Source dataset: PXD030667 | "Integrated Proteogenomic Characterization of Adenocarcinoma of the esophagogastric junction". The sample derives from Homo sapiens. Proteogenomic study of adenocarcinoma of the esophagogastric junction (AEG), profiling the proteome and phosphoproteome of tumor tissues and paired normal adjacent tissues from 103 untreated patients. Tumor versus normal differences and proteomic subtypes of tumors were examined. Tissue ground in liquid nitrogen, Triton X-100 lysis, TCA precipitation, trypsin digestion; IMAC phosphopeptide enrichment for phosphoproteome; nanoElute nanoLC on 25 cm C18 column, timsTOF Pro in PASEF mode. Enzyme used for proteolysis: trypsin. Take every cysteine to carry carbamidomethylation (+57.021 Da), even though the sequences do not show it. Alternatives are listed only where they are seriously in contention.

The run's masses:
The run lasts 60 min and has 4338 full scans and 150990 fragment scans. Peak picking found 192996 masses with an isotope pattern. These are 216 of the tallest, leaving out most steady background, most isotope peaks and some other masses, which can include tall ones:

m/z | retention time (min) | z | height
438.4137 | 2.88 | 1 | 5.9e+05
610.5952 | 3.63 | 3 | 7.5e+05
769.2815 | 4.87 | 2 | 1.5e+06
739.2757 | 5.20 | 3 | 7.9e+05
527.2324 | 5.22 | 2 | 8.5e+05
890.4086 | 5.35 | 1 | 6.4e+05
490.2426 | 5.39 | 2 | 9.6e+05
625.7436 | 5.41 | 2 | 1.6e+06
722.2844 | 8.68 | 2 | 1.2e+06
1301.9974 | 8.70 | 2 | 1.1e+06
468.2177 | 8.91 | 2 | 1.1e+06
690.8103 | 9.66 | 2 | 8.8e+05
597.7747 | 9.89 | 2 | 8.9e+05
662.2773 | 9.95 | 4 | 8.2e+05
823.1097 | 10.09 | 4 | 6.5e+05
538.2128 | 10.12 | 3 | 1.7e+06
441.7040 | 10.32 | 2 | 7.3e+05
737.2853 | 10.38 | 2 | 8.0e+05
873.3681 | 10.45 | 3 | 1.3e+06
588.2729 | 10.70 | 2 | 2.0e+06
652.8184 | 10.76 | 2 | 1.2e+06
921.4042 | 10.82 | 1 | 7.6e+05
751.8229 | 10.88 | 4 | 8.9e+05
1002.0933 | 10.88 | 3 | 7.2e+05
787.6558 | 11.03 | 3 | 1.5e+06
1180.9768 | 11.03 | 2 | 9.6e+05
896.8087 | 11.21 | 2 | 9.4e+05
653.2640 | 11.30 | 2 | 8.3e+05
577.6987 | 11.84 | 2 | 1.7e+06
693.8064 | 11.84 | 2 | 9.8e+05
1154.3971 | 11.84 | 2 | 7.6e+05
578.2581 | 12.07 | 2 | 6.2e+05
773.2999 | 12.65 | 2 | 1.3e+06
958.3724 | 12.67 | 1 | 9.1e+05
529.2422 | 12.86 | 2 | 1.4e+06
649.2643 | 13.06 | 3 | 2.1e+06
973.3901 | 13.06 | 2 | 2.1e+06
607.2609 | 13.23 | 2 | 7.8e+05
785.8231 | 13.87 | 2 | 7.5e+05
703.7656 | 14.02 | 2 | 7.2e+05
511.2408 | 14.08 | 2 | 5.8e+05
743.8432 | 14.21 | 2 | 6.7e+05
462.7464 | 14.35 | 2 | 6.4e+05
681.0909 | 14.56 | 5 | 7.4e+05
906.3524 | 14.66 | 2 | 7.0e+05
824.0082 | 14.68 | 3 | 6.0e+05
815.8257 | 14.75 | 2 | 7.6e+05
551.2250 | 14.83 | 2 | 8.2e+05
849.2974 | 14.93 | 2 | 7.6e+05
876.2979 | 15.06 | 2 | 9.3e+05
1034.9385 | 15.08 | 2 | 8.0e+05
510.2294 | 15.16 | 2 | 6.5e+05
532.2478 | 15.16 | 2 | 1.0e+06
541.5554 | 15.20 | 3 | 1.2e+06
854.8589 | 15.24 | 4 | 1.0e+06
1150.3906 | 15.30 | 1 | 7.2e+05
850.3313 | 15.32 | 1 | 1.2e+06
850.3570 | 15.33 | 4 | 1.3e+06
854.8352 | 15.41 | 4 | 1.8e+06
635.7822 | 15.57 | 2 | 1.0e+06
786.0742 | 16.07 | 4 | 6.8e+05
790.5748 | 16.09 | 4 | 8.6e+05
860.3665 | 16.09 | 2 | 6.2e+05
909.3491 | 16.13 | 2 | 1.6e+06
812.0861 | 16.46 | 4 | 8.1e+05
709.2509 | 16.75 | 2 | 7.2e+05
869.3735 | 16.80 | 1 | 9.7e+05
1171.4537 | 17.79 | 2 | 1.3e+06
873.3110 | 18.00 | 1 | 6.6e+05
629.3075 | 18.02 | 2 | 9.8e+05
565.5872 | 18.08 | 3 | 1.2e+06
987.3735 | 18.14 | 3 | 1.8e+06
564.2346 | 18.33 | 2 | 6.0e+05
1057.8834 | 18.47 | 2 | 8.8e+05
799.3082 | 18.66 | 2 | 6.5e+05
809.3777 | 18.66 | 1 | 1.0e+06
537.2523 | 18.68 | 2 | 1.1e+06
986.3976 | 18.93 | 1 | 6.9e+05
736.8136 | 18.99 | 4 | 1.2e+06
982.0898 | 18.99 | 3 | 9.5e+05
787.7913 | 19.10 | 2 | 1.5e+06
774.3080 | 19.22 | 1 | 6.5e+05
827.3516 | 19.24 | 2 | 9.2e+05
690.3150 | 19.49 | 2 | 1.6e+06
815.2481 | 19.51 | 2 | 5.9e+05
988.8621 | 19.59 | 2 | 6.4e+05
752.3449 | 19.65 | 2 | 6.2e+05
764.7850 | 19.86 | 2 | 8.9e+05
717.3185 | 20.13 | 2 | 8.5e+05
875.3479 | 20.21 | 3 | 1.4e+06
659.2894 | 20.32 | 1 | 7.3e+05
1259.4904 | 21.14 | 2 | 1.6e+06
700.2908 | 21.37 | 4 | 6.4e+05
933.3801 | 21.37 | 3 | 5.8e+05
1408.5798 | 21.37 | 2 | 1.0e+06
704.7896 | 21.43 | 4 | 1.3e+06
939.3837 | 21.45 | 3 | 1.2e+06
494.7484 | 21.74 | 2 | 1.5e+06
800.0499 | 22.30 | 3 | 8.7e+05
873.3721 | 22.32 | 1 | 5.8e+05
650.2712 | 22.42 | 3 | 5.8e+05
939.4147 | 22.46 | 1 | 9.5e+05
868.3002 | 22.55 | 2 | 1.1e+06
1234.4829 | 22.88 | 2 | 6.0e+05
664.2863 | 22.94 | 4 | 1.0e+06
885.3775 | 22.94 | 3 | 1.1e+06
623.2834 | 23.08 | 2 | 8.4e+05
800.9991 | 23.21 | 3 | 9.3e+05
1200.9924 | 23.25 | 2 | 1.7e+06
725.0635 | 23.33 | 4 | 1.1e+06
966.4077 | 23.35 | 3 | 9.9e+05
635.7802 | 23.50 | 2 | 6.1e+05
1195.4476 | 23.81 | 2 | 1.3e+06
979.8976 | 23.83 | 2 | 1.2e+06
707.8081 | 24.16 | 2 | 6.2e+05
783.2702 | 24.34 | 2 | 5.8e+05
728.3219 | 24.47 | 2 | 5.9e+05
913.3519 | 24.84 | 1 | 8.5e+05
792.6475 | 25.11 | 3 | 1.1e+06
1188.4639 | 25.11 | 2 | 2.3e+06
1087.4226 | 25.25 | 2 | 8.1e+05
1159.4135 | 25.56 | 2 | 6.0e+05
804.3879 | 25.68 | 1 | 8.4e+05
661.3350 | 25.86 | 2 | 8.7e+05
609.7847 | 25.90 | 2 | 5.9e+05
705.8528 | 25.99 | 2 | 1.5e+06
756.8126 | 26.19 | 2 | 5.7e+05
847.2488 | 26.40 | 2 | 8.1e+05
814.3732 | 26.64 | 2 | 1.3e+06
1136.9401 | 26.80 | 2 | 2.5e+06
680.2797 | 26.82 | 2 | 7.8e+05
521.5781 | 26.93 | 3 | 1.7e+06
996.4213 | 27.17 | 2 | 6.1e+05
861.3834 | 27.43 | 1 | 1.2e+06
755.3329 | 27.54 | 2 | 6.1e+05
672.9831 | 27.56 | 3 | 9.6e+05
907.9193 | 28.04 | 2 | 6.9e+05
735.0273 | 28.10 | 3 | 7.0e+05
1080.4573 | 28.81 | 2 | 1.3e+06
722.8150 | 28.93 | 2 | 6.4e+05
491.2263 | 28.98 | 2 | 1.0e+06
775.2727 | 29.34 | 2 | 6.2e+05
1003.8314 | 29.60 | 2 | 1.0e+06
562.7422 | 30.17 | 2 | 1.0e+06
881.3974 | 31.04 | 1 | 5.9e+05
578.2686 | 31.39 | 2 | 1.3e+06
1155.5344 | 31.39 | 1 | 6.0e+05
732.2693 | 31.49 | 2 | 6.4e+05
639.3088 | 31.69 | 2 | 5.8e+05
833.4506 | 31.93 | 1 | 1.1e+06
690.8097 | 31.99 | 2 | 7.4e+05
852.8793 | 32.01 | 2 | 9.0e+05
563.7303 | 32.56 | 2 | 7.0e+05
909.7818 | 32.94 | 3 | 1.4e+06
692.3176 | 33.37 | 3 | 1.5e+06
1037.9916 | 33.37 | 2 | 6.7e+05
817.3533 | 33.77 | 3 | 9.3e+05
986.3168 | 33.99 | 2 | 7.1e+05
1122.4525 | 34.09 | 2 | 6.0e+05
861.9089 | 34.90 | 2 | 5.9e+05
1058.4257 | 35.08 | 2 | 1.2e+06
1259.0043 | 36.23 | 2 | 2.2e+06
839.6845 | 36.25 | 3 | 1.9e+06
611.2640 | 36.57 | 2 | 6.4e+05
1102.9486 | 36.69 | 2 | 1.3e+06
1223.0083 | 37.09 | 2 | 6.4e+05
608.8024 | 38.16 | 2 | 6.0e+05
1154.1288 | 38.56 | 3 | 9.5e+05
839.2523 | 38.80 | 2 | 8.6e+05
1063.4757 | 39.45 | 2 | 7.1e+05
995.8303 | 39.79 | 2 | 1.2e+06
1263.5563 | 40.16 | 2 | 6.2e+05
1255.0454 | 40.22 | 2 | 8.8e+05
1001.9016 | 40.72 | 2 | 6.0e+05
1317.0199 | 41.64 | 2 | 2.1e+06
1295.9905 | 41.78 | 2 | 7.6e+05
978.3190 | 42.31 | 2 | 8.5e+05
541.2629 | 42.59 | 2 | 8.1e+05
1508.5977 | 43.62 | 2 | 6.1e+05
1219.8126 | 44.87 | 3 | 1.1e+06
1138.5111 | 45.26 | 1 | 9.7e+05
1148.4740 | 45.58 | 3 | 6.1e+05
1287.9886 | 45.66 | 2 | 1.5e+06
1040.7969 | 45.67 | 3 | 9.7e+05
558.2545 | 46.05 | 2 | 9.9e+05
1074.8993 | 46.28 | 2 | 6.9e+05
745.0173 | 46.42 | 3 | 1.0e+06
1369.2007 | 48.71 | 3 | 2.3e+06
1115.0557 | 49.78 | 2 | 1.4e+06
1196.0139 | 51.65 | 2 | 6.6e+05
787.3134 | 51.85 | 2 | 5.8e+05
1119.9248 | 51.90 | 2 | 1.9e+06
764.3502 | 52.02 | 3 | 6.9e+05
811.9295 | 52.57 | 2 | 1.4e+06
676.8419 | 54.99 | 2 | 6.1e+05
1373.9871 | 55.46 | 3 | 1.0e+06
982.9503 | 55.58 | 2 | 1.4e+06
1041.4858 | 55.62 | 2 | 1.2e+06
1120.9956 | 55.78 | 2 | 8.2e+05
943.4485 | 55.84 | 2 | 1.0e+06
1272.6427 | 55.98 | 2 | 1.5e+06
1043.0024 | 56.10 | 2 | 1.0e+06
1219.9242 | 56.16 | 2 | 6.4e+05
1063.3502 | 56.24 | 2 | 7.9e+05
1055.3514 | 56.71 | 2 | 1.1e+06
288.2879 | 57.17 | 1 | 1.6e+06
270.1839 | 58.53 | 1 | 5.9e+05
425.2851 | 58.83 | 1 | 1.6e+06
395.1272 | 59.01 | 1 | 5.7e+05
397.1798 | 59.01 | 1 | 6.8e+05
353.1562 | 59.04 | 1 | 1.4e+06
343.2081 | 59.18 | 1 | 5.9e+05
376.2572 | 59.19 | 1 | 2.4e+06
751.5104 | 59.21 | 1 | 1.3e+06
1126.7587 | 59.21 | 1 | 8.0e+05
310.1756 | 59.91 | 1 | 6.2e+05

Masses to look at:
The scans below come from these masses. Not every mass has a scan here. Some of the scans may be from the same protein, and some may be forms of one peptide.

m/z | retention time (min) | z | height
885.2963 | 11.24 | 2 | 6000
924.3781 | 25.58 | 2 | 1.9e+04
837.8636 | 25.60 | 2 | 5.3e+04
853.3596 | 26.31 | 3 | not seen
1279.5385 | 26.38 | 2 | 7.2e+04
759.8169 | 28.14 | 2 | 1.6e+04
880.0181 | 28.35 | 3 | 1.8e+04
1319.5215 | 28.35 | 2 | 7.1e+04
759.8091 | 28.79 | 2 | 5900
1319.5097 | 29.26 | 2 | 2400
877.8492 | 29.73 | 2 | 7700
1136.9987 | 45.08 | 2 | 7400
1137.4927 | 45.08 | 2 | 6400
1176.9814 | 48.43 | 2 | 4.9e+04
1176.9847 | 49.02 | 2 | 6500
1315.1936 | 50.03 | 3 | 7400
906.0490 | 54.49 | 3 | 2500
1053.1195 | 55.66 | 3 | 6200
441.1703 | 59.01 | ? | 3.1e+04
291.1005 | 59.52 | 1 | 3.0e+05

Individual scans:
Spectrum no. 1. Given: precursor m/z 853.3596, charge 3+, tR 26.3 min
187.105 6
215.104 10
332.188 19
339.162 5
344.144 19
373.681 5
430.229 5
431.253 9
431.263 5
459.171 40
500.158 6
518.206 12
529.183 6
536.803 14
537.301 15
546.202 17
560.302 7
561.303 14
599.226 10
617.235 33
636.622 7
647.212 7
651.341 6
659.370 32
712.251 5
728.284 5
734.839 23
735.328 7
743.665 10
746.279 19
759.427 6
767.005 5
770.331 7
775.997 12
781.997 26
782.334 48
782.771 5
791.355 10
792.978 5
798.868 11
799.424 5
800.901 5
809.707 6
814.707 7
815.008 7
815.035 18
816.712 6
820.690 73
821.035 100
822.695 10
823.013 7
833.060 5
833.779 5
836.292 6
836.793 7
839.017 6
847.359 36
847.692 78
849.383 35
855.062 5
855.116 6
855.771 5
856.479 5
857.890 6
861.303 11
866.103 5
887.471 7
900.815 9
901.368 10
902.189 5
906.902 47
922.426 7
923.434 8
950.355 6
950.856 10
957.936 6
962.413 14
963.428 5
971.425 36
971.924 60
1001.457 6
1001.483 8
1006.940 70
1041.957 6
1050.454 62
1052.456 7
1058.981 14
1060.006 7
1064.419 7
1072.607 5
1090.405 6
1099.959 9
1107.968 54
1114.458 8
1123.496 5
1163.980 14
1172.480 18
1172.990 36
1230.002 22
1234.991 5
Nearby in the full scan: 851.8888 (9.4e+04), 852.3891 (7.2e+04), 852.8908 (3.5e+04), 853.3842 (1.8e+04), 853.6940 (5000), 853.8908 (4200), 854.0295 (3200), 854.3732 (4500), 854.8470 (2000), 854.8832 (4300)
What it could be:
1. VDEDSAEDTQS[+79.9663]NDGKEVVEVGQK, 0.95
Annotated peaks: precursor-NH3+++ (847.692), precursor-H3PO4+++ (820.690), y18++ (1006.940), y19++ (1050.454), y17++ isotope (971.924), y20++ (1107.968), y21+++ isotope (782.334), y16++ (906.902), b4 (459.171), y17++ (971.425), y21++ isotope (1172.990), precursor-H2O+++ (847.359), y15++ (849.383), b6 (617.235), y6 (659.370), y21+++ (781.997), y13++ (734.839), y22++ (1230.002), b7 (746.279), b3 (344.144), y3 (332.188), y21++ (1172.480), b5 (546.202), y10++ isotope (537.301), y21-NH3++ (1163.980), y17-H2O++ (962.413), y10++ (536.803), y20-H3PO4++ (1058.981), a5 (518.206), b8 (861.303), y14++ (798.868), b6-H2O (599.226), b2 (215.104), b17++ isotope (950.856), b17-H3PO4++ (901.368), b16++ (900.815), y19-H3PO4++ (1001.483), y8 (887.471), b19++ (1064.419), y17-H3PO4++ (922.426), y5 (560.302), b15++ isotope (836.793), y12++ (651.341), y19-NH3++ (1041.957), b17++ (950.355), b10 (1090.405), b15++ (836.292), a2 (187.105), y21-H3PO4++ (1123.496), b7-H2O (728.284), y4 (431.263), y10 (1072.607)

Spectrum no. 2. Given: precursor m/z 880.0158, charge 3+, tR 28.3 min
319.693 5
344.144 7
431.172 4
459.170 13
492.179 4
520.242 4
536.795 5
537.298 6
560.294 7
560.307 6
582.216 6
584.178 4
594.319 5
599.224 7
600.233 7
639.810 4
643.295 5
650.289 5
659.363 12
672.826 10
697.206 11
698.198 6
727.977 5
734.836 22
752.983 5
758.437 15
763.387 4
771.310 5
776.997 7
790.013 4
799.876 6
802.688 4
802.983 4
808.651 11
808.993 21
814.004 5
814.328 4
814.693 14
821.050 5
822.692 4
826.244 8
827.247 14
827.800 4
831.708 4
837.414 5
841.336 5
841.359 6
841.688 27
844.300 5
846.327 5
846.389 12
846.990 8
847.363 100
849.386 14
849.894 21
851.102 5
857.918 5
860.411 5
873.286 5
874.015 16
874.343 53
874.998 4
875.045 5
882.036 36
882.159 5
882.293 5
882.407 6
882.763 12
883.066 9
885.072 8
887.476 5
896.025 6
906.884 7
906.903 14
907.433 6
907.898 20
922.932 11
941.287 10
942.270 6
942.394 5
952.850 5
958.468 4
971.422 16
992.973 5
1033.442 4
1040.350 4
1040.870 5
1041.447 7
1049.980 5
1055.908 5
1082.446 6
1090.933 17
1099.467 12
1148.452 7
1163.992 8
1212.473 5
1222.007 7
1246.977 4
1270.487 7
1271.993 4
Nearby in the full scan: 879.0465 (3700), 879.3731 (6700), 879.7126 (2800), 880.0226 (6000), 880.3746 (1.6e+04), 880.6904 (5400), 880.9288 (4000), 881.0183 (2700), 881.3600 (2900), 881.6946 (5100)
Against scan 1, this peptide measures about 79.97 Da heavier. Recurring here: that scan's y5, y6, y8, y10++, y13++, y15++, y16++ and y17++. Shifted by that mass, divided by the ion's charge: scan 1's b6 to 697.206, b7 to 826.244, y21++ to 1212.473, y21+++ to 808.651.
What it could be:
1. VDEDS[+79.9663]AEDTQS[+79.9663]NDGKEVVEVGQK, 0.95
2. VDEDS[+79.9663]AEDT[+79.9663]QSNDGKEVVEVGQK, 0.05
Annotated peaks for the leading candidate: precursor-H3PO4+++ (847.363), precursor-NH3+++ (874.343), y13++ (734.836), y21+++ isotope (808.993), y15++ isotope (849.894), y17++ (971.422), precursor-H2O+++ (874.015), y7 (758.437), y16++ (906.903), y15++ (849.386), b4 (459.170), y6 (659.363), b6 (697.206), y21+++ (808.651), y22+++ (846.990), b7 (826.244), y19-H3PO4++ (1041.447), b3 (344.144), b6-H3PO4 (599.224), y5 (560.307), y21++ (1212.473), y16-H3PO4++ (857.918), y8 (887.476), y11++ (594.319), y10++ (536.795)

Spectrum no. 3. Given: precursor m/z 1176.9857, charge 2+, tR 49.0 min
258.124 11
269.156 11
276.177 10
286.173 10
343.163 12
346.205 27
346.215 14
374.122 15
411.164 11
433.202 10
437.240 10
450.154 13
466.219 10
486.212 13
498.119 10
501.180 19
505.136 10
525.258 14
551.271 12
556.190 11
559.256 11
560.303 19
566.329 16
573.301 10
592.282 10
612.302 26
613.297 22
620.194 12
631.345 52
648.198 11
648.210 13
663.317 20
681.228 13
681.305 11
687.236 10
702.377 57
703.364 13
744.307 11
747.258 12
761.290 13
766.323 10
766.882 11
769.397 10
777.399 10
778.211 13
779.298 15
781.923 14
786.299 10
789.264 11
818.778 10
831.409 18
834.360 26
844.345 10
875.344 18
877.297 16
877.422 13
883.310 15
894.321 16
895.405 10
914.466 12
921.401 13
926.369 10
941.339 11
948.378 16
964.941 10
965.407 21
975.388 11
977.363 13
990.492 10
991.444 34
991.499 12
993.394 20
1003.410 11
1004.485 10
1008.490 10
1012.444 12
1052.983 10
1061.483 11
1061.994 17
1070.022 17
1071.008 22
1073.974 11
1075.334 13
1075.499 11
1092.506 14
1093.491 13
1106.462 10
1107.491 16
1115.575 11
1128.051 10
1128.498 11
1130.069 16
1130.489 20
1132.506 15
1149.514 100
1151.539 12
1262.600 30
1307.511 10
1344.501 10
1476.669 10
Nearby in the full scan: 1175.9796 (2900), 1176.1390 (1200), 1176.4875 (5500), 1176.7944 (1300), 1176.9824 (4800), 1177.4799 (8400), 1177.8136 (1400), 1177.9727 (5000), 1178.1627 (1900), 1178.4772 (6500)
What it could be:
1. DVIS[+79.9663]NTS[+79.9663]DVIGTCEAADVAQK, 0.65
2. DVISNT[+79.9663]S[+79.9663]DVIGTCEAADVAQK, 0.25
3. DVIS[+79.9663]NT[+79.9663]SDVIGTCEAADVAQK, 0.05
Annotated peaks for the leading candidate: y11 (1149.514), y7 (702.377), y6 (631.345), y9 (991.444), y12 (1262.600), y3 (346.205), b6-H3PO4 (612.302), b9-H3PO4 (993.394), y5 (560.303), y8 (831.409), b8-H3PO4 (894.321), b7-H3PO4 (779.298), y11-NH3 (1132.506), y10 (1092.506), y17-NH3++ (921.401), b10-H3PO4 (1106.462), b12-H2O (1344.501), internal NTS[+79.9663]D (498.119)

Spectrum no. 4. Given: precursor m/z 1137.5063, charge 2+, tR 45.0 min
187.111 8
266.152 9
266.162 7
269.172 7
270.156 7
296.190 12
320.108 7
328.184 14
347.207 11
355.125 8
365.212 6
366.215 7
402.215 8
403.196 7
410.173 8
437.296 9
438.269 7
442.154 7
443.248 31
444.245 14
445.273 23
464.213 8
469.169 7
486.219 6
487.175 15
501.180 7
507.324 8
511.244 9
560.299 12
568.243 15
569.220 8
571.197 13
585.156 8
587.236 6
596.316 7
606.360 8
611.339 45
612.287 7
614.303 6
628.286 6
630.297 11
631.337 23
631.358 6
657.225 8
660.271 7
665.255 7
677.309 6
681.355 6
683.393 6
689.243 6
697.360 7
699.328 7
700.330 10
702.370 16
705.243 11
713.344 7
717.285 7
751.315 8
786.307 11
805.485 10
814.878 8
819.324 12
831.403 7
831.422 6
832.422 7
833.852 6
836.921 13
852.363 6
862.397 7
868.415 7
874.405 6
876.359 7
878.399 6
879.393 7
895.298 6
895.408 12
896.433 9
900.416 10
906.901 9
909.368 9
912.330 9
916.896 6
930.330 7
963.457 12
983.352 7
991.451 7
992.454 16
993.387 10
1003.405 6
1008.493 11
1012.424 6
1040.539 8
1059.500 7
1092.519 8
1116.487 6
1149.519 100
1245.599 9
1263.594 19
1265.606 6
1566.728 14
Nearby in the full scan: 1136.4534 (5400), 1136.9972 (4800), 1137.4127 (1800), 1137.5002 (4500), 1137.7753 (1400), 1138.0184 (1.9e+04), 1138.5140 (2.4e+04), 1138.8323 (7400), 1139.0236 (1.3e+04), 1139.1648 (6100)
What it could be:
1. DVISNTS[+79.9663]DVIGTCEAADVAQK picked at isotope +1, 0.65
2. DVISNT[+79.9663]SDVIGTCEAADVAQK picked at isotope +1, 0.15
3. DVIS[+79.9663]NTSDVIGTCEAADVAQK picked at isotope +1, 0.15
Annotated peaks for the leading candidate: y11 (1149.519), y6 (631.337), y4 (445.273), y7 (702.370), y9 isotope (992.454), b3 (328.184), y5 (560.299), b6 (630.297), b9-H2O (993.387), b7-H3PO4 isotope (700.330), b5-H2O (511.244), y12-NH3 (1245.599), b8 (912.330), y10 (1092.519), a2 (187.111), b7-H3PO4 (699.328), y8 isotope (832.422), b6-H2O (612.287), y9 (991.451), y6-NH3 (614.303), b8-NH3 (895.298), y8 (831.422)

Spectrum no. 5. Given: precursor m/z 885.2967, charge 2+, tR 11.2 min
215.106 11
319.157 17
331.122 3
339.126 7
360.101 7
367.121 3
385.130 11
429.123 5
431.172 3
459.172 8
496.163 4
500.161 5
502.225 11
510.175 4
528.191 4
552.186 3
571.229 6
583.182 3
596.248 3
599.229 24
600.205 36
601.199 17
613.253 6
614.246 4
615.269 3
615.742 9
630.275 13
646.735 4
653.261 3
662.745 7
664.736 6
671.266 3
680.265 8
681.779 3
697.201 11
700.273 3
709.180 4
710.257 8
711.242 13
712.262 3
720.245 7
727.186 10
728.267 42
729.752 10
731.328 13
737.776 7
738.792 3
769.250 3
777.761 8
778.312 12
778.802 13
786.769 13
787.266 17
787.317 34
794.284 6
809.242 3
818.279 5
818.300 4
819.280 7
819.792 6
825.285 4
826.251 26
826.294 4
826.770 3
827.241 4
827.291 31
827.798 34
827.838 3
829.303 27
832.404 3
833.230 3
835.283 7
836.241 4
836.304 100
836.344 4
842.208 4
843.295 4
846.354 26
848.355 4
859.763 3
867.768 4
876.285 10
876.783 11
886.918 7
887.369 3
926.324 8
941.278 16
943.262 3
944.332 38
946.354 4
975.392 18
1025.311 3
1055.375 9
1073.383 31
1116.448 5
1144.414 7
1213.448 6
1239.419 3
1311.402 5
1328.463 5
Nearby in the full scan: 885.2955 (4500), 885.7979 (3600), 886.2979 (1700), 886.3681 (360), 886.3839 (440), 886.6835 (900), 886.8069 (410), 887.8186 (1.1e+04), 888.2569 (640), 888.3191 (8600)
Relative to scan 2, this peptide measures about 868.45 Da lighter. The peaks in common include scan 2's b4, b6 and b7.
What it could be:
1. VDEDS[+79.9663]AEDTQS[+79.9663]NDGK, 0.99
Annotated peaks: precursor-H3PO4++ (836.304), y6 (728.267), y8 (944.332), y5 (600.205), y9 (1073.383), y7 (829.303), y8-H3PO4 (846.354), b7 (826.251), b6-H3PO4 (599.229), y9-H3PO4 (975.392), y14-H3PO4++ isotope (787.266), y3 (319.157), b8 (941.278), y7-H3PO4 (731.328), y6-NH3 (711.242), y6-H3PO4 (630.275), y14-H3PO4++ (786.769), precursor-NH3++ (876.783), y5-H3PO4 (502.225), b2 (215.106), b6 (697.201), precursor-H2O++ (876.285), y9-H2O (1055.375), y6-H2O (710.257), b4 (459.172), y8-H2O (926.324), internal DED (360.101), y10 (1144.414), y11-H3PO4 (1213.448), y12-H3PO4++ (664.736), y12-H3PO4 (1328.463), y11 (1311.402), b8-H3PO4 (843.295), b5-H3PO4 (528.191), y14-NH3++ (827.241), y14-H2O++ (826.770), y13-H2O++ (769.250), y5-NH3 (583.182), b11-H3PO4 (1239.419)

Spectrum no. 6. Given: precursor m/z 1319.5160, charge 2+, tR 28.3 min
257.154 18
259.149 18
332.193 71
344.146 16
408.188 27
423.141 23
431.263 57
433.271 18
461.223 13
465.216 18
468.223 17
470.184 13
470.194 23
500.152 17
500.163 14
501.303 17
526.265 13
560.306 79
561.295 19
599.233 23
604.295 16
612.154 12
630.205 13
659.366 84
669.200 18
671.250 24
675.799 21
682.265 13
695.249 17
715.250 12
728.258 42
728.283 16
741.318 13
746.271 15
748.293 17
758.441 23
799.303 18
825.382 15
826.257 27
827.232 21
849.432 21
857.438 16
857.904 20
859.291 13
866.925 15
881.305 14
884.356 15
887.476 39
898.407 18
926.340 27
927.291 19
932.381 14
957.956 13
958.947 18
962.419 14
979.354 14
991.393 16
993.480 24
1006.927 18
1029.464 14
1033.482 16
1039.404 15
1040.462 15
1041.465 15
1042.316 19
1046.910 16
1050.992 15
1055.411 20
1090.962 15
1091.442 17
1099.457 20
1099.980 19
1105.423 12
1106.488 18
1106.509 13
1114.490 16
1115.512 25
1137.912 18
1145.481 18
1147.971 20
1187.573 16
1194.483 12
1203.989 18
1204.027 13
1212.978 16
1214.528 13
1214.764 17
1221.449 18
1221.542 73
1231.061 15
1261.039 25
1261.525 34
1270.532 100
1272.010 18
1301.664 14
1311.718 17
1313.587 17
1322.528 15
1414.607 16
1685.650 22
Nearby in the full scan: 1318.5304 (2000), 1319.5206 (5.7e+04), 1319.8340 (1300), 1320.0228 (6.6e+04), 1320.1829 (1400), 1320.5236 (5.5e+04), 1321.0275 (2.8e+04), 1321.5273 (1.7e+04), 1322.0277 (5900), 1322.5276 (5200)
Same neutral mass as scan 2, in a different charge state and at about the same time. Recurring here: scan 2's b3, b7, y5, y6, y7 and y8.
What it could be:
1. VDEDS[+79.9663]AEDTQS[+79.9663]NDGKEVVEVGQK, 0.60
2. VDEDSAEDT[+79.9663]QS[+79.9663]NDGKEVVEVGQK, 0.25
3. VDEDS[+79.9663]AEDT[+79.9663]QSNDGKEVVEVGQK, 0.15
Annotated peaks for the leading candidate: precursor-H3PO4++ (1270.532), y6 (659.366), y5 (560.306), y3 (332.193), y4 (431.263), y8 (887.476), b7 (826.257), y7 (758.441), b6-H3PO4 (599.233), y16-H3PO4++ (857.904), b19-H3PO4++ (1055.411), y20++ (1147.971), b9 (1042.316), y16-NH3++ (898.407), y18++ (1006.927), b7-H3PO4 (728.283), b3 (344.146), y19-H3PO4++ (1041.465), y12 (1301.664), y17-H2O++ (962.419), y18-H3PO4++ (957.956)

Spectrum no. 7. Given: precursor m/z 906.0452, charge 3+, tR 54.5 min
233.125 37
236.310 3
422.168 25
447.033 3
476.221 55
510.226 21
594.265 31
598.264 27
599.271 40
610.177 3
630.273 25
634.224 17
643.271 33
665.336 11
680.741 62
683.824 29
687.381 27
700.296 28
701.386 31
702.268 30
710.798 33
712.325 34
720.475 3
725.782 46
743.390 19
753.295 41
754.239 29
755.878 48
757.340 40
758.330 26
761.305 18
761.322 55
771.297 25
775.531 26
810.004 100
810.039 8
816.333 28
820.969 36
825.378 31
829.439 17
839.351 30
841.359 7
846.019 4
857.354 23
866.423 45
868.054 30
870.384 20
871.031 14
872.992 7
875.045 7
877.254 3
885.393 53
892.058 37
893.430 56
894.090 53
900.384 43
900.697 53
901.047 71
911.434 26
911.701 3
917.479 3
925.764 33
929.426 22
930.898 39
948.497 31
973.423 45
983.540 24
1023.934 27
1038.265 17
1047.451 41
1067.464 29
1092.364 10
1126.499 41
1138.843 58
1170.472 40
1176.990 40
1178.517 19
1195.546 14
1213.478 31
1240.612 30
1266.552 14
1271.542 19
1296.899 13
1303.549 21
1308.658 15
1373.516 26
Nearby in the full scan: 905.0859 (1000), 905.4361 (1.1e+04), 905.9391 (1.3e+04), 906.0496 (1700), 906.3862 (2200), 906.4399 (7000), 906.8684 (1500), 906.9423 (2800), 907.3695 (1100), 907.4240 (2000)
What it could be:
1. RDSFIGT[+79.9663]PYWM[+15.9949]APEVVM[+15.9949]CETSK, 0.40
2. RDS[+79.9663]FIGTPYWM[+15.9949]APEVVM[+15.9949]CETSK, 0.40
3. RDSFIGTPY[+79.9663]WM[+15.9949]APEVVM[+15.9949]CETSK, 0.05
4. another sequence or form, 0.15
Annotated peaks for the leading candidate: y8-H2O++ (476.221), b12++ (761.322), b16++ (973.423), precursor-NH3+++ (900.384), y6-H2O (753.295), y19-H2O++ (1170.472), b12-H3PO4++ (712.325), b10-H2O++ (643.271), b14-H3PO4++ (825.378), b7-H2O (839.351), y10++ (598.264), y6 (771.297), b7 (857.354), b10 (1303.549), y7 (870.384), y10-NH3 (1178.517), y21-H2O++ (1271.542), y10 (1195.546), y11 (1266.552)

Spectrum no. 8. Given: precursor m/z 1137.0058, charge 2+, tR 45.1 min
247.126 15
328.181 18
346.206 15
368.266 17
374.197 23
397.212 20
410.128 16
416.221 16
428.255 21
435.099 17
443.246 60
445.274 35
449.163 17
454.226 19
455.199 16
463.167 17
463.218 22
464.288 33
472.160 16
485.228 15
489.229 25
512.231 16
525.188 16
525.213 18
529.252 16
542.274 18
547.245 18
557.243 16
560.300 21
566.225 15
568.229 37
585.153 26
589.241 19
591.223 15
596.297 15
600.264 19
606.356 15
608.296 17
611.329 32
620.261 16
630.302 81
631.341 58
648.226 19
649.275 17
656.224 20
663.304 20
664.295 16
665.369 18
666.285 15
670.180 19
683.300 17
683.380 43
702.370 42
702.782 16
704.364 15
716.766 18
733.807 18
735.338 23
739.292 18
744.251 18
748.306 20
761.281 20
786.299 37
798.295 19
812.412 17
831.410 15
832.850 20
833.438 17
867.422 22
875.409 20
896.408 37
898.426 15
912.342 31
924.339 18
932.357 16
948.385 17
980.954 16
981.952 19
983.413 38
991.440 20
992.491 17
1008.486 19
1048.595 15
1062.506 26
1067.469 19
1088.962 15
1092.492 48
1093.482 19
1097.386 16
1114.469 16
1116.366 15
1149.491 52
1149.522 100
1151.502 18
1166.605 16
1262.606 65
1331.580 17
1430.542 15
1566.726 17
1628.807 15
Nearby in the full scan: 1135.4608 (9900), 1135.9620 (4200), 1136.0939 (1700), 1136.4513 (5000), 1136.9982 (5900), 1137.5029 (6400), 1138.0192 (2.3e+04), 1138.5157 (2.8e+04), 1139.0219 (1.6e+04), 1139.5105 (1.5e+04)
What it could be:
1. DVISNTS[+79.9663]DVIGTCEAADVAQK, 0.90
2. DVISNT[+79.9663]SDVIGTCEAADVAQK, 0.05
Annotated peaks for the leading candidate: y11 (1149.522), b6 (630.302), y12 (1262.606), y6 (631.341), y10 (1092.492), y7 (702.370), y4 (445.274), b8 (912.342), y5 (560.300), y4-NH3 (428.255), b4-H2O (397.212), y9 (991.440), b3 (328.181), b5 (529.252), y19-H3PO4++ (980.954), b5-NH3 (512.231), y8 (831.410), y3 (346.206)

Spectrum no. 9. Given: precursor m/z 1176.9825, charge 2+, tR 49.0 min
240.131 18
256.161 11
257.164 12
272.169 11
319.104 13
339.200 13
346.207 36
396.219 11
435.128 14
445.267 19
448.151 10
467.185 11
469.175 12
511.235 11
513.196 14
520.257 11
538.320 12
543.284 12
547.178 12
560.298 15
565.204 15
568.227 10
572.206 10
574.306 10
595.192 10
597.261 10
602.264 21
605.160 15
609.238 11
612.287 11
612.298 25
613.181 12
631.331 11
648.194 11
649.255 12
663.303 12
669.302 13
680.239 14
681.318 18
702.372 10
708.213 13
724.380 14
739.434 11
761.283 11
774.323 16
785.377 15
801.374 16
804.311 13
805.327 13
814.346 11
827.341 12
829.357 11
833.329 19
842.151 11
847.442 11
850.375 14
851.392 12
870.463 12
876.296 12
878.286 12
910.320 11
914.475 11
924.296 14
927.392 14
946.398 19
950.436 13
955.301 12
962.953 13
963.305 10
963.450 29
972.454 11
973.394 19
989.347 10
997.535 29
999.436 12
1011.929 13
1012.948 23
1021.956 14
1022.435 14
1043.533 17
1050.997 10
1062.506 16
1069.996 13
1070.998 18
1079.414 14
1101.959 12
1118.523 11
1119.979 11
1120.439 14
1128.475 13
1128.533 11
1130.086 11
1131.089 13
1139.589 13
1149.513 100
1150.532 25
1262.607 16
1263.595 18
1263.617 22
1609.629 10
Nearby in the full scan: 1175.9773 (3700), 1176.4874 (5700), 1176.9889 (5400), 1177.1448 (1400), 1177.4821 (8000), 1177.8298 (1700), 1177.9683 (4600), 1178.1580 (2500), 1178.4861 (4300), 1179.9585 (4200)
Compared with scan 8, this peptide measures about 79.95 Da heavier. The peaks in common include that scan's y3, y4, y5, y6, y7, y11 and y12.
What it could be:
1. DVIS[+79.9663]NTS[+79.9663]DVIGTCEAADVAQK, 0.60
2. DVISNT[+79.9663]S[+79.9663]DVIGTCEAADVAQK, 0.25
3. DVIS[+79.9663]NT[+79.9663]SDVIGTCEAADVAQK, 0.05
Annotated peaks for the leading candidate: y11 (1149.513), y3 (346.207), b6-H3PO4 (612.298), y12 isotope (1263.617), y4 (445.267), y12 (1262.607), y5 (560.298), y5-NH3 (543.284), b5 (609.238), y6 (631.331), y7 (702.372)

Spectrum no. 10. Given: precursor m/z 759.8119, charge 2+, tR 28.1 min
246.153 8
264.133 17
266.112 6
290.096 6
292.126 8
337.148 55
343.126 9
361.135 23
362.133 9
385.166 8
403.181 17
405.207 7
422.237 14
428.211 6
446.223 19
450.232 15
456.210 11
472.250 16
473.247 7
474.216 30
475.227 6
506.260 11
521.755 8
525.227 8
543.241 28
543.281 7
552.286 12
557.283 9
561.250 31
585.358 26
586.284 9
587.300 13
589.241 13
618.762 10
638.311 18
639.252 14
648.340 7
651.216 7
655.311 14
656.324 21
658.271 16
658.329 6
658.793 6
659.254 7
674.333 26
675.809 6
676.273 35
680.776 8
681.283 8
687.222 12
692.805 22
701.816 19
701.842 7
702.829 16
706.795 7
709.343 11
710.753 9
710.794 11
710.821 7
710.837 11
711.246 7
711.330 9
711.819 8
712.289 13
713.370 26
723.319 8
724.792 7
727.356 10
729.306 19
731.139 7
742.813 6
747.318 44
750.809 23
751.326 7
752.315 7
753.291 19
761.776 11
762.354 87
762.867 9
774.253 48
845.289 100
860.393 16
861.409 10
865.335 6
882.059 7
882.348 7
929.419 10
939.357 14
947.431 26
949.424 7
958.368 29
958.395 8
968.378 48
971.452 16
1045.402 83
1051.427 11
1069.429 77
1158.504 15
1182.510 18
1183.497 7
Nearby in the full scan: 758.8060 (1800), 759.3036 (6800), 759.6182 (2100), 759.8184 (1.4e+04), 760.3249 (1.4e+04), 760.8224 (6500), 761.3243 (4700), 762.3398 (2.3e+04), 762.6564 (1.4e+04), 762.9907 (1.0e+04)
What it could be:
1. ASSDLSIASS[+79.9663]EEDK, 0.98
Annotated peaks: y7 (845.289), y9 (1045.402), y6 (774.253), y7-H3PO4 (747.318), y6-H3PO4 (676.273), b6 (561.250), b5 (474.216), y8 (958.368), b6-H2O (543.241), b7 (674.333), y9-H3PO4 (947.431), b4 (361.135), precursor-H2O++ (750.809), b7-H2O (656.324), a5 (446.223), internal SSDL (403.181), y8-H3PO4 (860.393), y5-H3PO4 (589.241), y5 (687.222), b5-H2O (456.210), b8-H2O (727.356), b4-H2O (343.126), y12++ isotope (681.283), y12++ (680.776), precursor-H3PO4++ (710.821), internal SSD (290.096)

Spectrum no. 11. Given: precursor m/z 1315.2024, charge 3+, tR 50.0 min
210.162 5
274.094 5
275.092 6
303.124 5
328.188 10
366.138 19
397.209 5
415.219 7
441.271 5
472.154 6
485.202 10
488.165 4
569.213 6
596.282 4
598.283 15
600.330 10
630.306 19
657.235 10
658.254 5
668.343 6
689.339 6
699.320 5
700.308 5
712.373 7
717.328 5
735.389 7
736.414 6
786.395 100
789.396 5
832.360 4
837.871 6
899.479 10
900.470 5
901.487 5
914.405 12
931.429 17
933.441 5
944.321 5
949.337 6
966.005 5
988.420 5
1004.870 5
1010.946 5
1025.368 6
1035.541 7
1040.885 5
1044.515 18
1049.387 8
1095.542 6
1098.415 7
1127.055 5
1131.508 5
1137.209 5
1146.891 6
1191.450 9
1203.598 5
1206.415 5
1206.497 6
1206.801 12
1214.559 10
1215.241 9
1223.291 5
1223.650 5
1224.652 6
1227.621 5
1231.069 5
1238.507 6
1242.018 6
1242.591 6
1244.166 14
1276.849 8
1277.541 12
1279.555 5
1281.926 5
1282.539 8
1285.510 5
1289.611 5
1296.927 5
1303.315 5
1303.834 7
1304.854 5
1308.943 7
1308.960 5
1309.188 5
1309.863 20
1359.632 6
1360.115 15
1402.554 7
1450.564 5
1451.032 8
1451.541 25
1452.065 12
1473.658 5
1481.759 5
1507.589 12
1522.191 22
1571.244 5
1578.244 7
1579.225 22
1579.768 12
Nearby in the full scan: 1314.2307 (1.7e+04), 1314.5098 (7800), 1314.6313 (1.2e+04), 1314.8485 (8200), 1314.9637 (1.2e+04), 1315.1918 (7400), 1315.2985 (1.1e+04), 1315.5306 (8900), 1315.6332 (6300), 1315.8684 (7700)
What it could be:
1. DVISNTSDVIGTCEAADVAQKVDEDS[+79.9663]AEDTQS[+79.9663]NDGK, 0.50
2. DVISNTSDVIGTCEAADVAQKVDEDS[+79.9663]AEDT[+79.9663]QSNDGK, 0.30
3. DVISNTSDVIGTCEAADVAQKVDEDSAEDT[+79.9663]QS[+79.9663]NDGK, 0.10
Annotated peaks for the leading candidate: b6 (630.306), b10 (1044.515), b9 (931.429), b9-NH3 (914.405), b3 (328.188), y21++ (1191.450), precursor-H3PO4+++ (1282.539), y35+++ (1276.849), b4 (415.219), y19++ (1098.415), a7 (689.339), y16++ (949.337), b7-H2O (699.320), precursor-H2O+++ (1309.188), b7 (717.328), b4-H2O (397.209), b7-NH3 (700.308), y17-NH3++ (1004.870), b14-H2O (1473.658), y26++ (1450.564), y8 (944.321), b8 (832.360)

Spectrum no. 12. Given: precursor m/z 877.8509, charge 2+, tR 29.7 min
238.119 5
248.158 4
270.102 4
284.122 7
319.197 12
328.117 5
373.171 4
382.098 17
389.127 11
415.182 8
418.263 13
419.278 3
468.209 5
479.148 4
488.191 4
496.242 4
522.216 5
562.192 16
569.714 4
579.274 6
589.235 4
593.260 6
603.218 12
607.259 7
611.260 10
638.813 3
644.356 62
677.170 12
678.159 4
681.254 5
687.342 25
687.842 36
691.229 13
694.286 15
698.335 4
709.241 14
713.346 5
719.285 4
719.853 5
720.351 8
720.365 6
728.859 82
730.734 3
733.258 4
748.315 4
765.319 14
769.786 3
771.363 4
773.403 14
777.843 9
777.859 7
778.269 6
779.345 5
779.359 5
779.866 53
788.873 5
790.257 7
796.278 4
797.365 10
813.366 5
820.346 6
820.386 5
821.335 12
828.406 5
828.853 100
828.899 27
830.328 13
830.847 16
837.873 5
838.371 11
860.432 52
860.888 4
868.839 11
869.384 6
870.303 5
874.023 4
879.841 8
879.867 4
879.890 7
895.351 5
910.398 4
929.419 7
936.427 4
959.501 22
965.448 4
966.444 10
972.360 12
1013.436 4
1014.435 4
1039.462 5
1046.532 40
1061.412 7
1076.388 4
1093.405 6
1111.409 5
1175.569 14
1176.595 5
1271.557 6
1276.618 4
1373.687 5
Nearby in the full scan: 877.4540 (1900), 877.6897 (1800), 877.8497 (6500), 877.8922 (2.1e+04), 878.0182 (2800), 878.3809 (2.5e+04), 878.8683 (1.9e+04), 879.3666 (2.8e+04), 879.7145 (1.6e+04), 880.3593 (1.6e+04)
What it could be:
1. RAS[+79.9663]S[+79.9663]DLSIASSEEDK, 0.90
Annotated peaks: y6 (694.286), b5 (677.170), b8-H2O (972.360), precursor-H2O++ (868.839), y5 (607.259), b9 (1061.412), b6 (790.257), y9 (965.448), y3-H2O (373.171), b14-NH3++ (796.278)

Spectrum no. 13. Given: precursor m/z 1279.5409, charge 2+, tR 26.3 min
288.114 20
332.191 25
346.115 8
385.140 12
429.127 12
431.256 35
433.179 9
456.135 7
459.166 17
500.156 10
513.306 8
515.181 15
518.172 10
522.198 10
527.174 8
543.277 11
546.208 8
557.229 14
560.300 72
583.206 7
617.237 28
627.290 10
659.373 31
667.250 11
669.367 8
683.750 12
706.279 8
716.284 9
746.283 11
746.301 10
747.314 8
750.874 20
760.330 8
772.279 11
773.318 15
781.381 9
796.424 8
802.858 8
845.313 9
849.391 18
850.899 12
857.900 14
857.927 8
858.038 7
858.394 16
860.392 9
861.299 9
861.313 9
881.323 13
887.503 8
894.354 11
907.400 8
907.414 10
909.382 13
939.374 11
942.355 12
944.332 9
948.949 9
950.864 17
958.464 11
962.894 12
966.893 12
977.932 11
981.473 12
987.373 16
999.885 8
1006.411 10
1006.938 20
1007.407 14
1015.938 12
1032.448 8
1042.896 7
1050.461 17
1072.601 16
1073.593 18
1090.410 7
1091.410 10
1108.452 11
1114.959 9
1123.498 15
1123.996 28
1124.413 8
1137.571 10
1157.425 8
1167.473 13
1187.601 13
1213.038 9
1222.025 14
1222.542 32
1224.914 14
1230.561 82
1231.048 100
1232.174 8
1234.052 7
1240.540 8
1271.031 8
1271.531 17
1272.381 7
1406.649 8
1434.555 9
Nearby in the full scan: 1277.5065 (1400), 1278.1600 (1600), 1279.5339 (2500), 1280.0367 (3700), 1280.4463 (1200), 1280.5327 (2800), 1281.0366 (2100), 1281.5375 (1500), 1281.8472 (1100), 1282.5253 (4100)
Same neutral mass as scan 1, in a different charge state and at about the same time. The peaks in common include scan 1's y3, y4, y5, y6, y10, y15++, y18++ and y19++.
What it could be:
1. VDEDSAEDTQS[+79.9663]NDGKEVVEVGQK, 0.85
2. VDEDSAEDT[+79.9663]QSNDGKEVVEVGQK, 0.15
Annotated peaks for the leading candidate: precursor-H3PO4++ (1230.561), y5 (560.300), y4 (431.256), y6 (659.373), b6 (617.237), y21-H3PO4++ isotope (1123.996), y3 (332.191), y18++ (1006.938), y15++ (849.391), b4 (459.166), precursor-NH3++ isotope (1271.531), y19++ (1050.461), y10 (1072.601), y21-H3PO4++ (1123.498), y11 (1187.601), y17-NH3++ (962.894), b7 (746.283), y5-NH3 (543.277), b10 isotope (1091.410), b8 (861.313), b9-H2O (944.332), y16-H3PO4++ (857.927), precursor-NH3++ (1271.031), b5 (546.208), b18++ (999.885), b10 (1090.410)

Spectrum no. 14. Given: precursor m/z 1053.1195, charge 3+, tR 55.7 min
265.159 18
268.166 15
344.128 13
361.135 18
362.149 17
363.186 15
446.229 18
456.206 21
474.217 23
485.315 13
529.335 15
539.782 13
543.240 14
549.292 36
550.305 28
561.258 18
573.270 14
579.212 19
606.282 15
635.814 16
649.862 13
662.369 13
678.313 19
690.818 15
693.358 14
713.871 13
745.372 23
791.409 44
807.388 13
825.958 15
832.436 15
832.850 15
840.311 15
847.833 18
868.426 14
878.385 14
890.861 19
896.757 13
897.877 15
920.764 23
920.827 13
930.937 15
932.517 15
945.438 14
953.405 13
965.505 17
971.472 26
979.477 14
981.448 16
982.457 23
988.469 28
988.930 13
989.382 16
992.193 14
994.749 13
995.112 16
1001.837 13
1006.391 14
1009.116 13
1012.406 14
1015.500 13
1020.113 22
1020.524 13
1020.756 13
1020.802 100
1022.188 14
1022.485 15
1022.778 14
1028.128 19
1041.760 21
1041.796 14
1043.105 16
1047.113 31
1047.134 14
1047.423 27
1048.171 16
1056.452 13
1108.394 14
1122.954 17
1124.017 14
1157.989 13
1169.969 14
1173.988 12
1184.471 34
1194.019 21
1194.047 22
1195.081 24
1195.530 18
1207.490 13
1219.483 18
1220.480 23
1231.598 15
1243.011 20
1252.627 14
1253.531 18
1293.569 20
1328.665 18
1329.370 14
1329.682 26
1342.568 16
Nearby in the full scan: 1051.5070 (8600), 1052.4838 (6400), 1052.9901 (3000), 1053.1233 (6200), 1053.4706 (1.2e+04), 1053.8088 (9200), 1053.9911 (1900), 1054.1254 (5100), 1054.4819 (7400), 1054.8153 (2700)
What it could be:
1. ASSDLSIASS[+79.9663]EEDKLS[+79.9663]QNACILESVSEK, 0.40
2. ASSDLSIAS[+79.9663]SEEDKLS[+79.9663]QNACILESVSEK, 0.35
3. ASSDLSIAS[+79.9663]S[+79.9663]EEDKLSQNACILESVSEK, 0.10
4. another sequence or form, 0.15
Annotated peaks for the leading candidate: y7 (791.409), y5 (549.292), precursor-H2O+++ (1047.113), b19++ (1047.423), b5 (474.217), b8 (745.372), b5-H2O (456.206), y23-H3PO4++ (1293.569), b16++ (890.861), b4 (361.135), b6 (561.258), y23++ (1342.568), y3 (363.186), y11-H2O (1231.598), b6-H2O (543.240), y20-H3PO4++ (1157.989)

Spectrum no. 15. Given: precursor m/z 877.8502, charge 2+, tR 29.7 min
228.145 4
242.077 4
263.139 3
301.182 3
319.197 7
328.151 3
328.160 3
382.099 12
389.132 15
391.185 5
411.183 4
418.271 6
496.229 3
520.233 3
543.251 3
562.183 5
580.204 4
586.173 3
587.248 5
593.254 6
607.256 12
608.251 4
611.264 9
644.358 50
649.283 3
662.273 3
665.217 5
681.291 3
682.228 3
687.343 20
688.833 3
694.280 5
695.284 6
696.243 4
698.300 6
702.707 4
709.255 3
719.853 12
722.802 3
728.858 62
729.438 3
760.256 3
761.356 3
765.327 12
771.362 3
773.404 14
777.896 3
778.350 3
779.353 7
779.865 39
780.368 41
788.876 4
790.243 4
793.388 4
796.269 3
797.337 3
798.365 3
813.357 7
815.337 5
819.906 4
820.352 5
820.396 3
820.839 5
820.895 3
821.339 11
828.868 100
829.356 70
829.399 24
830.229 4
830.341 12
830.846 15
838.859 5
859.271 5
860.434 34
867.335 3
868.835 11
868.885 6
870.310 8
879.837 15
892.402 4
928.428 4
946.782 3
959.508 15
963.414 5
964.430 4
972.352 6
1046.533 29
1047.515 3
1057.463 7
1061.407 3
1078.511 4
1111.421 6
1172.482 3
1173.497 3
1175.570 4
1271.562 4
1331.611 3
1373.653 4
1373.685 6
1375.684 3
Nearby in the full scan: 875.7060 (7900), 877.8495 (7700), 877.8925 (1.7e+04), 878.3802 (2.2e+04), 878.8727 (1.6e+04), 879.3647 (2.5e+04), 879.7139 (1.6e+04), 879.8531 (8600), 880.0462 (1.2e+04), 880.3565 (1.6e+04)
The same precursor as scan 12 and at about the same time. Shared peaks include scan 12's b6, b9, y5 and y6.
What it could be:
1. RAS[+79.9663]S[+79.9663]DLSIASSEEDK, 0.98
Annotated peaks: precursor-H3PO4++ (828.868), y5 (607.256), y7 (765.327), precursor-H2O++ (868.835), b13-H3PO4++ (698.300), b8-H2O (972.352), b9-H3PO4 (963.414), y6 (694.280), y3 (391.185), b7-H2O (859.271), b6 (790.243), y10 (1078.511), b8-H3PO4 (892.402), b2 (228.145), y4 (520.233), b14-NH3++ (796.269), b9 (1061.407)

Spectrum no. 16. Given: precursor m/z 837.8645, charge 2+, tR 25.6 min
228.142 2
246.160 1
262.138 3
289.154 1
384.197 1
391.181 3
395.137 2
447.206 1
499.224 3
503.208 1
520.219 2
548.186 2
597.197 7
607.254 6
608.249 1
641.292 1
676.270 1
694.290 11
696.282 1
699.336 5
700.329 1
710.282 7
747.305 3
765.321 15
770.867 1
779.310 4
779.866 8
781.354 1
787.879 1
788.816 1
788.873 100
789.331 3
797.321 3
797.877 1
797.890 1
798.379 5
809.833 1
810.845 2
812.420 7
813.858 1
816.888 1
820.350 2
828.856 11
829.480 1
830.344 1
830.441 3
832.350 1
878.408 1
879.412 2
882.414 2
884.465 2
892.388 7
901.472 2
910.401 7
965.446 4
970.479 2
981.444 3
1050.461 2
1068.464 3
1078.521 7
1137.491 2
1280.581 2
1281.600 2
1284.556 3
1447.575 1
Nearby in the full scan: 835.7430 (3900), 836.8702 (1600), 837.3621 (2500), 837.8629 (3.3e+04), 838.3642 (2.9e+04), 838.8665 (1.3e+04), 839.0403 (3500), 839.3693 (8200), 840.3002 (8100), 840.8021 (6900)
Relative to scan 15, the neutral mass is about 79.97 Da lighter. Shared peaks include scan 15's b2, y3, y5, y6, y7 and y10. Shifted by that mass: that scan's b6 to 710.282, b9 to 981.444.
What it could be:
1. RAS[+79.9663]SDLSIASSEEDK, 0.90
2. RASS[+79.9663]DLSIASSEEDK, 0.05
Annotated peaks for the leading candidate: precursor-H3PO4++ (788.873), y7 (765.321), y6 (694.290), precursor-H2O++ (828.856), b5 (597.197), b8 (910.401), b6 (710.282), b8-H2O (892.388), b8-H3PO4 (812.420), y10 (1078.521), y5 (607.254), b7-H3PO4 (699.336), y9 (965.446), b7-H2O (779.310), b5-H3PO4 (499.224), y3 (391.181), y2 (262.138), b10 (1068.464), b9 (981.444), b7 (797.321), y7-H2O (747.305), b12 (1284.556), y12 (1280.581), y4 (520.219), b2 (228.142), b10-H2O (1050.461), b11-H2O (1137.491), b3 (395.137), b10-H3PO4 (970.479), b4-H3PO4 (384.197), y8 (878.408), y13 (1447.575), y6-H2O (676.270)

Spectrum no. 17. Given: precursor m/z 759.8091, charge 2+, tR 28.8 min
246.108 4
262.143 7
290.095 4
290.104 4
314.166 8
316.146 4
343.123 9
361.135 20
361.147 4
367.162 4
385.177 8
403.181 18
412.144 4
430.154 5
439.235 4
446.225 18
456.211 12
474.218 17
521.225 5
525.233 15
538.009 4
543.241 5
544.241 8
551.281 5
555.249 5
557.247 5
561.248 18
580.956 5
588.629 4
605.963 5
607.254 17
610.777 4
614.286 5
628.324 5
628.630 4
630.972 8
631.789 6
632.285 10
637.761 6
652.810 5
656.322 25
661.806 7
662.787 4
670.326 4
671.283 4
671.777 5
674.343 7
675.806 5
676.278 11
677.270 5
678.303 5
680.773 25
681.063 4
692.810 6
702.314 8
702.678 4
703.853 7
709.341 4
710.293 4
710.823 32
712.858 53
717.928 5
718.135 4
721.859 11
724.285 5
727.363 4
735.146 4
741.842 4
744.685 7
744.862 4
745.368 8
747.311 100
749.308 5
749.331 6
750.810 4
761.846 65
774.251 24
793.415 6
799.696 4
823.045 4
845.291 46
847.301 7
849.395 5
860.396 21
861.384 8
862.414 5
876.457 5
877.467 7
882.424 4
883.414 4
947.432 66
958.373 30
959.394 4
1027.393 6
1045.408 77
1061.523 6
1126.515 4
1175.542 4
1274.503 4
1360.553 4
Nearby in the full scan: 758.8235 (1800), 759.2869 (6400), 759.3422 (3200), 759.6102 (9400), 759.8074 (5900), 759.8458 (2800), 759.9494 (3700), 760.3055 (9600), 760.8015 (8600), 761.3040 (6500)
Same precursor as scan 10. A modification may sit on another residue here, which would move the fragments between the two sites. Shared peaks include that scan's b5, b6, b7, y6, y7, y8, y9 and y12++.
What it could be:
1. ASSDLSIAS[+79.9663]SEEDK, 0.95
Annotated peaks: y7-H3PO4 (747.311), y9 (1045.408), y9-H3PO4 (947.432), y7 (845.291), precursor-H3PO4++ (710.823), y8 (958.373), y12++ (680.773), b7-H2O (656.322), y6 (774.251), y8-H3PO4 (860.396), b4 (361.135), b6 (561.248), internal SSDL (403.181), a5 (446.225), y5 (607.254), b5 (474.218), b5-H2O (456.211), y6-H3PO4 (676.278), b4-H2O (343.123), b8 (745.368), b7 (674.343), y2 (262.143), y9-H2O (1027.393), y12-H3PO4++ (631.789), y13++ (724.285), y12-H2O++ (671.777), b6-H2O (543.241), precursor-H2O++ (750.810), internal SSD (290.095), b3 (246.108), y12 (1360.553), b8-H2O (727.363), y11-H3PO4 (1175.542)

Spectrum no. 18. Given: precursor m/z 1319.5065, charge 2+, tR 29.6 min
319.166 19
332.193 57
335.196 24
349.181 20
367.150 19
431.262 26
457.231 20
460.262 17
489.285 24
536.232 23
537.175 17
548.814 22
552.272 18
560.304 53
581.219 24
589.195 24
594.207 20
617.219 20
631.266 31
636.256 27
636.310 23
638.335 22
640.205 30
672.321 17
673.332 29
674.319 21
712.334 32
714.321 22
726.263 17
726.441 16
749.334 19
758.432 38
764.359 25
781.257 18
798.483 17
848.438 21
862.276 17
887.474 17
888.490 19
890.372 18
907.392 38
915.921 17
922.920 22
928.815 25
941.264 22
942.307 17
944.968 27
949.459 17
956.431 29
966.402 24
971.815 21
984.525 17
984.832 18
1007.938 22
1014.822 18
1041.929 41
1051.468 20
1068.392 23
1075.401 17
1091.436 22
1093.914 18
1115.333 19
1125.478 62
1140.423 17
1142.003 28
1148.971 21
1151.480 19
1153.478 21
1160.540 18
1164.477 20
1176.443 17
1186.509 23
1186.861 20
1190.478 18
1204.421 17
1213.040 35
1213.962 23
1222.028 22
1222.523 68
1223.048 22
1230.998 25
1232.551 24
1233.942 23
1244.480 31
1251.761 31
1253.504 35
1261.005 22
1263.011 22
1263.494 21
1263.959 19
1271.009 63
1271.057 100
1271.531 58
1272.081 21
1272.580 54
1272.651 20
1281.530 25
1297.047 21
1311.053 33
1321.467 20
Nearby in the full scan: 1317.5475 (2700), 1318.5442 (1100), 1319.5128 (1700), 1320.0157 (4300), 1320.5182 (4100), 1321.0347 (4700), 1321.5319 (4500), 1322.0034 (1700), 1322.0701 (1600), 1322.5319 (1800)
Same neutral mass as scan 2, in a different charge state. The peaks in common include that scan's y5, y7 and y8.
What it could be:
1. VDEDS[+79.9663]AEDTQS[+79.9663]NDGKEVVEVGQK, 0.55
2. VDEDSAEDT[+79.9663]QS[+79.9663]NDGKEVVEVGQK, 0.25
3. VDEDS[+79.9663]AEDT[+79.9663]QSNDGKEVVEVGQK, 0.10
Annotated peaks for the leading candidate: y3 (332.193), y5 (560.304), y7 (758.432), y4 (431.262), b8 (941.264), y22-H2O++ (1261.005), y8 (887.474)

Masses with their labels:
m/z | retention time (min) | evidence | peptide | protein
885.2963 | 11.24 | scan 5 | VDEDS[+79.9663]AEDTQS[+79.9663]NDGK | SLK
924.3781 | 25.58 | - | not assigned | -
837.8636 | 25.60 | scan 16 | RAS[+79.9663]SDLSIASSEEDK (site uncertain) | SLK
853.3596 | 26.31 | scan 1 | VDEDSAEDTQS[+79.9663]NDGKEVVEVGQK | SLK
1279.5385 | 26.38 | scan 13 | VDEDSAEDTQS[+79.9663]NDGKEVVEVGQK (site uncertain) | SLK
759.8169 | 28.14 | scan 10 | ASSDLSIASS[+79.9663]EEDK | SLK
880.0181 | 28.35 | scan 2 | VDEDS[+79.9663]AEDTQS[+79.9663]NDGKEVVEVGQK (site uncertain) | SLK
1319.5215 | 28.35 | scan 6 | VDEDS[+79.9663]AEDTQS[+79.9663]NDGKEVVEVGQK (site uncertain) | SLK
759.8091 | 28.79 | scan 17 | ASSDLSIAS[+79.9663]SEEDK | SLK
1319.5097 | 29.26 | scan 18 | VDEDS[+79.9663]AEDTQS[+79.9663]NDGKEVVEVGQK (site uncertain) | SLK
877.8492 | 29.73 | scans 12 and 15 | RAS[+79.9663]S[+79.9663]DLSIASSEEDK | SLK
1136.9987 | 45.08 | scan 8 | DVISNTS[+79.9663]DVIGTCEAADVAQK (site uncertain) | SLK
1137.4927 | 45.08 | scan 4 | DVISNTS[+79.9663]DVIGTCEAADVAQK picked at isotope +1 (site uncertain) | SLK
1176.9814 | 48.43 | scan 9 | DVIS[+79.9663]NTS[+79.9663]DVIGTCEAADVAQK (site uncertain) | SLK
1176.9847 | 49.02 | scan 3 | DVIS[+79.9663]NTS[+79.9663]DVIGTCEAADVAQK (site uncertain) | SLK
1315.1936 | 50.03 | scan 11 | DVISNTSDVIGTCEAADVAQKVDEDS[+79.9663]AEDTQS[+79.9663]NDGK (site uncertain) | SLK
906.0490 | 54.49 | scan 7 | RDSFIGT[+79.9663]PYWM[+15.9949]APEVVM[+15.9949]CETSK (site uncertain) | SLK
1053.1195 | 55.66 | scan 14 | ASSDLSIASS[+79.9663]EEDKLS[+79.9663]QNACILESVSEK (site uncertain) | SLK
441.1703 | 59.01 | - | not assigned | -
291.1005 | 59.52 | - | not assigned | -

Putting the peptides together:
- Scans 1, 2, 3, 4, 5, 6, 7, 8, 9, 10, 11, 12, 13, 14, 15, 16, 17 and 18: 8 peptides of STE20-like serine/threonine-protein kinase (SLK, Q9H2G2). These scans cover residues 187-208, 338-366 and 540-583 of its 1235 residues.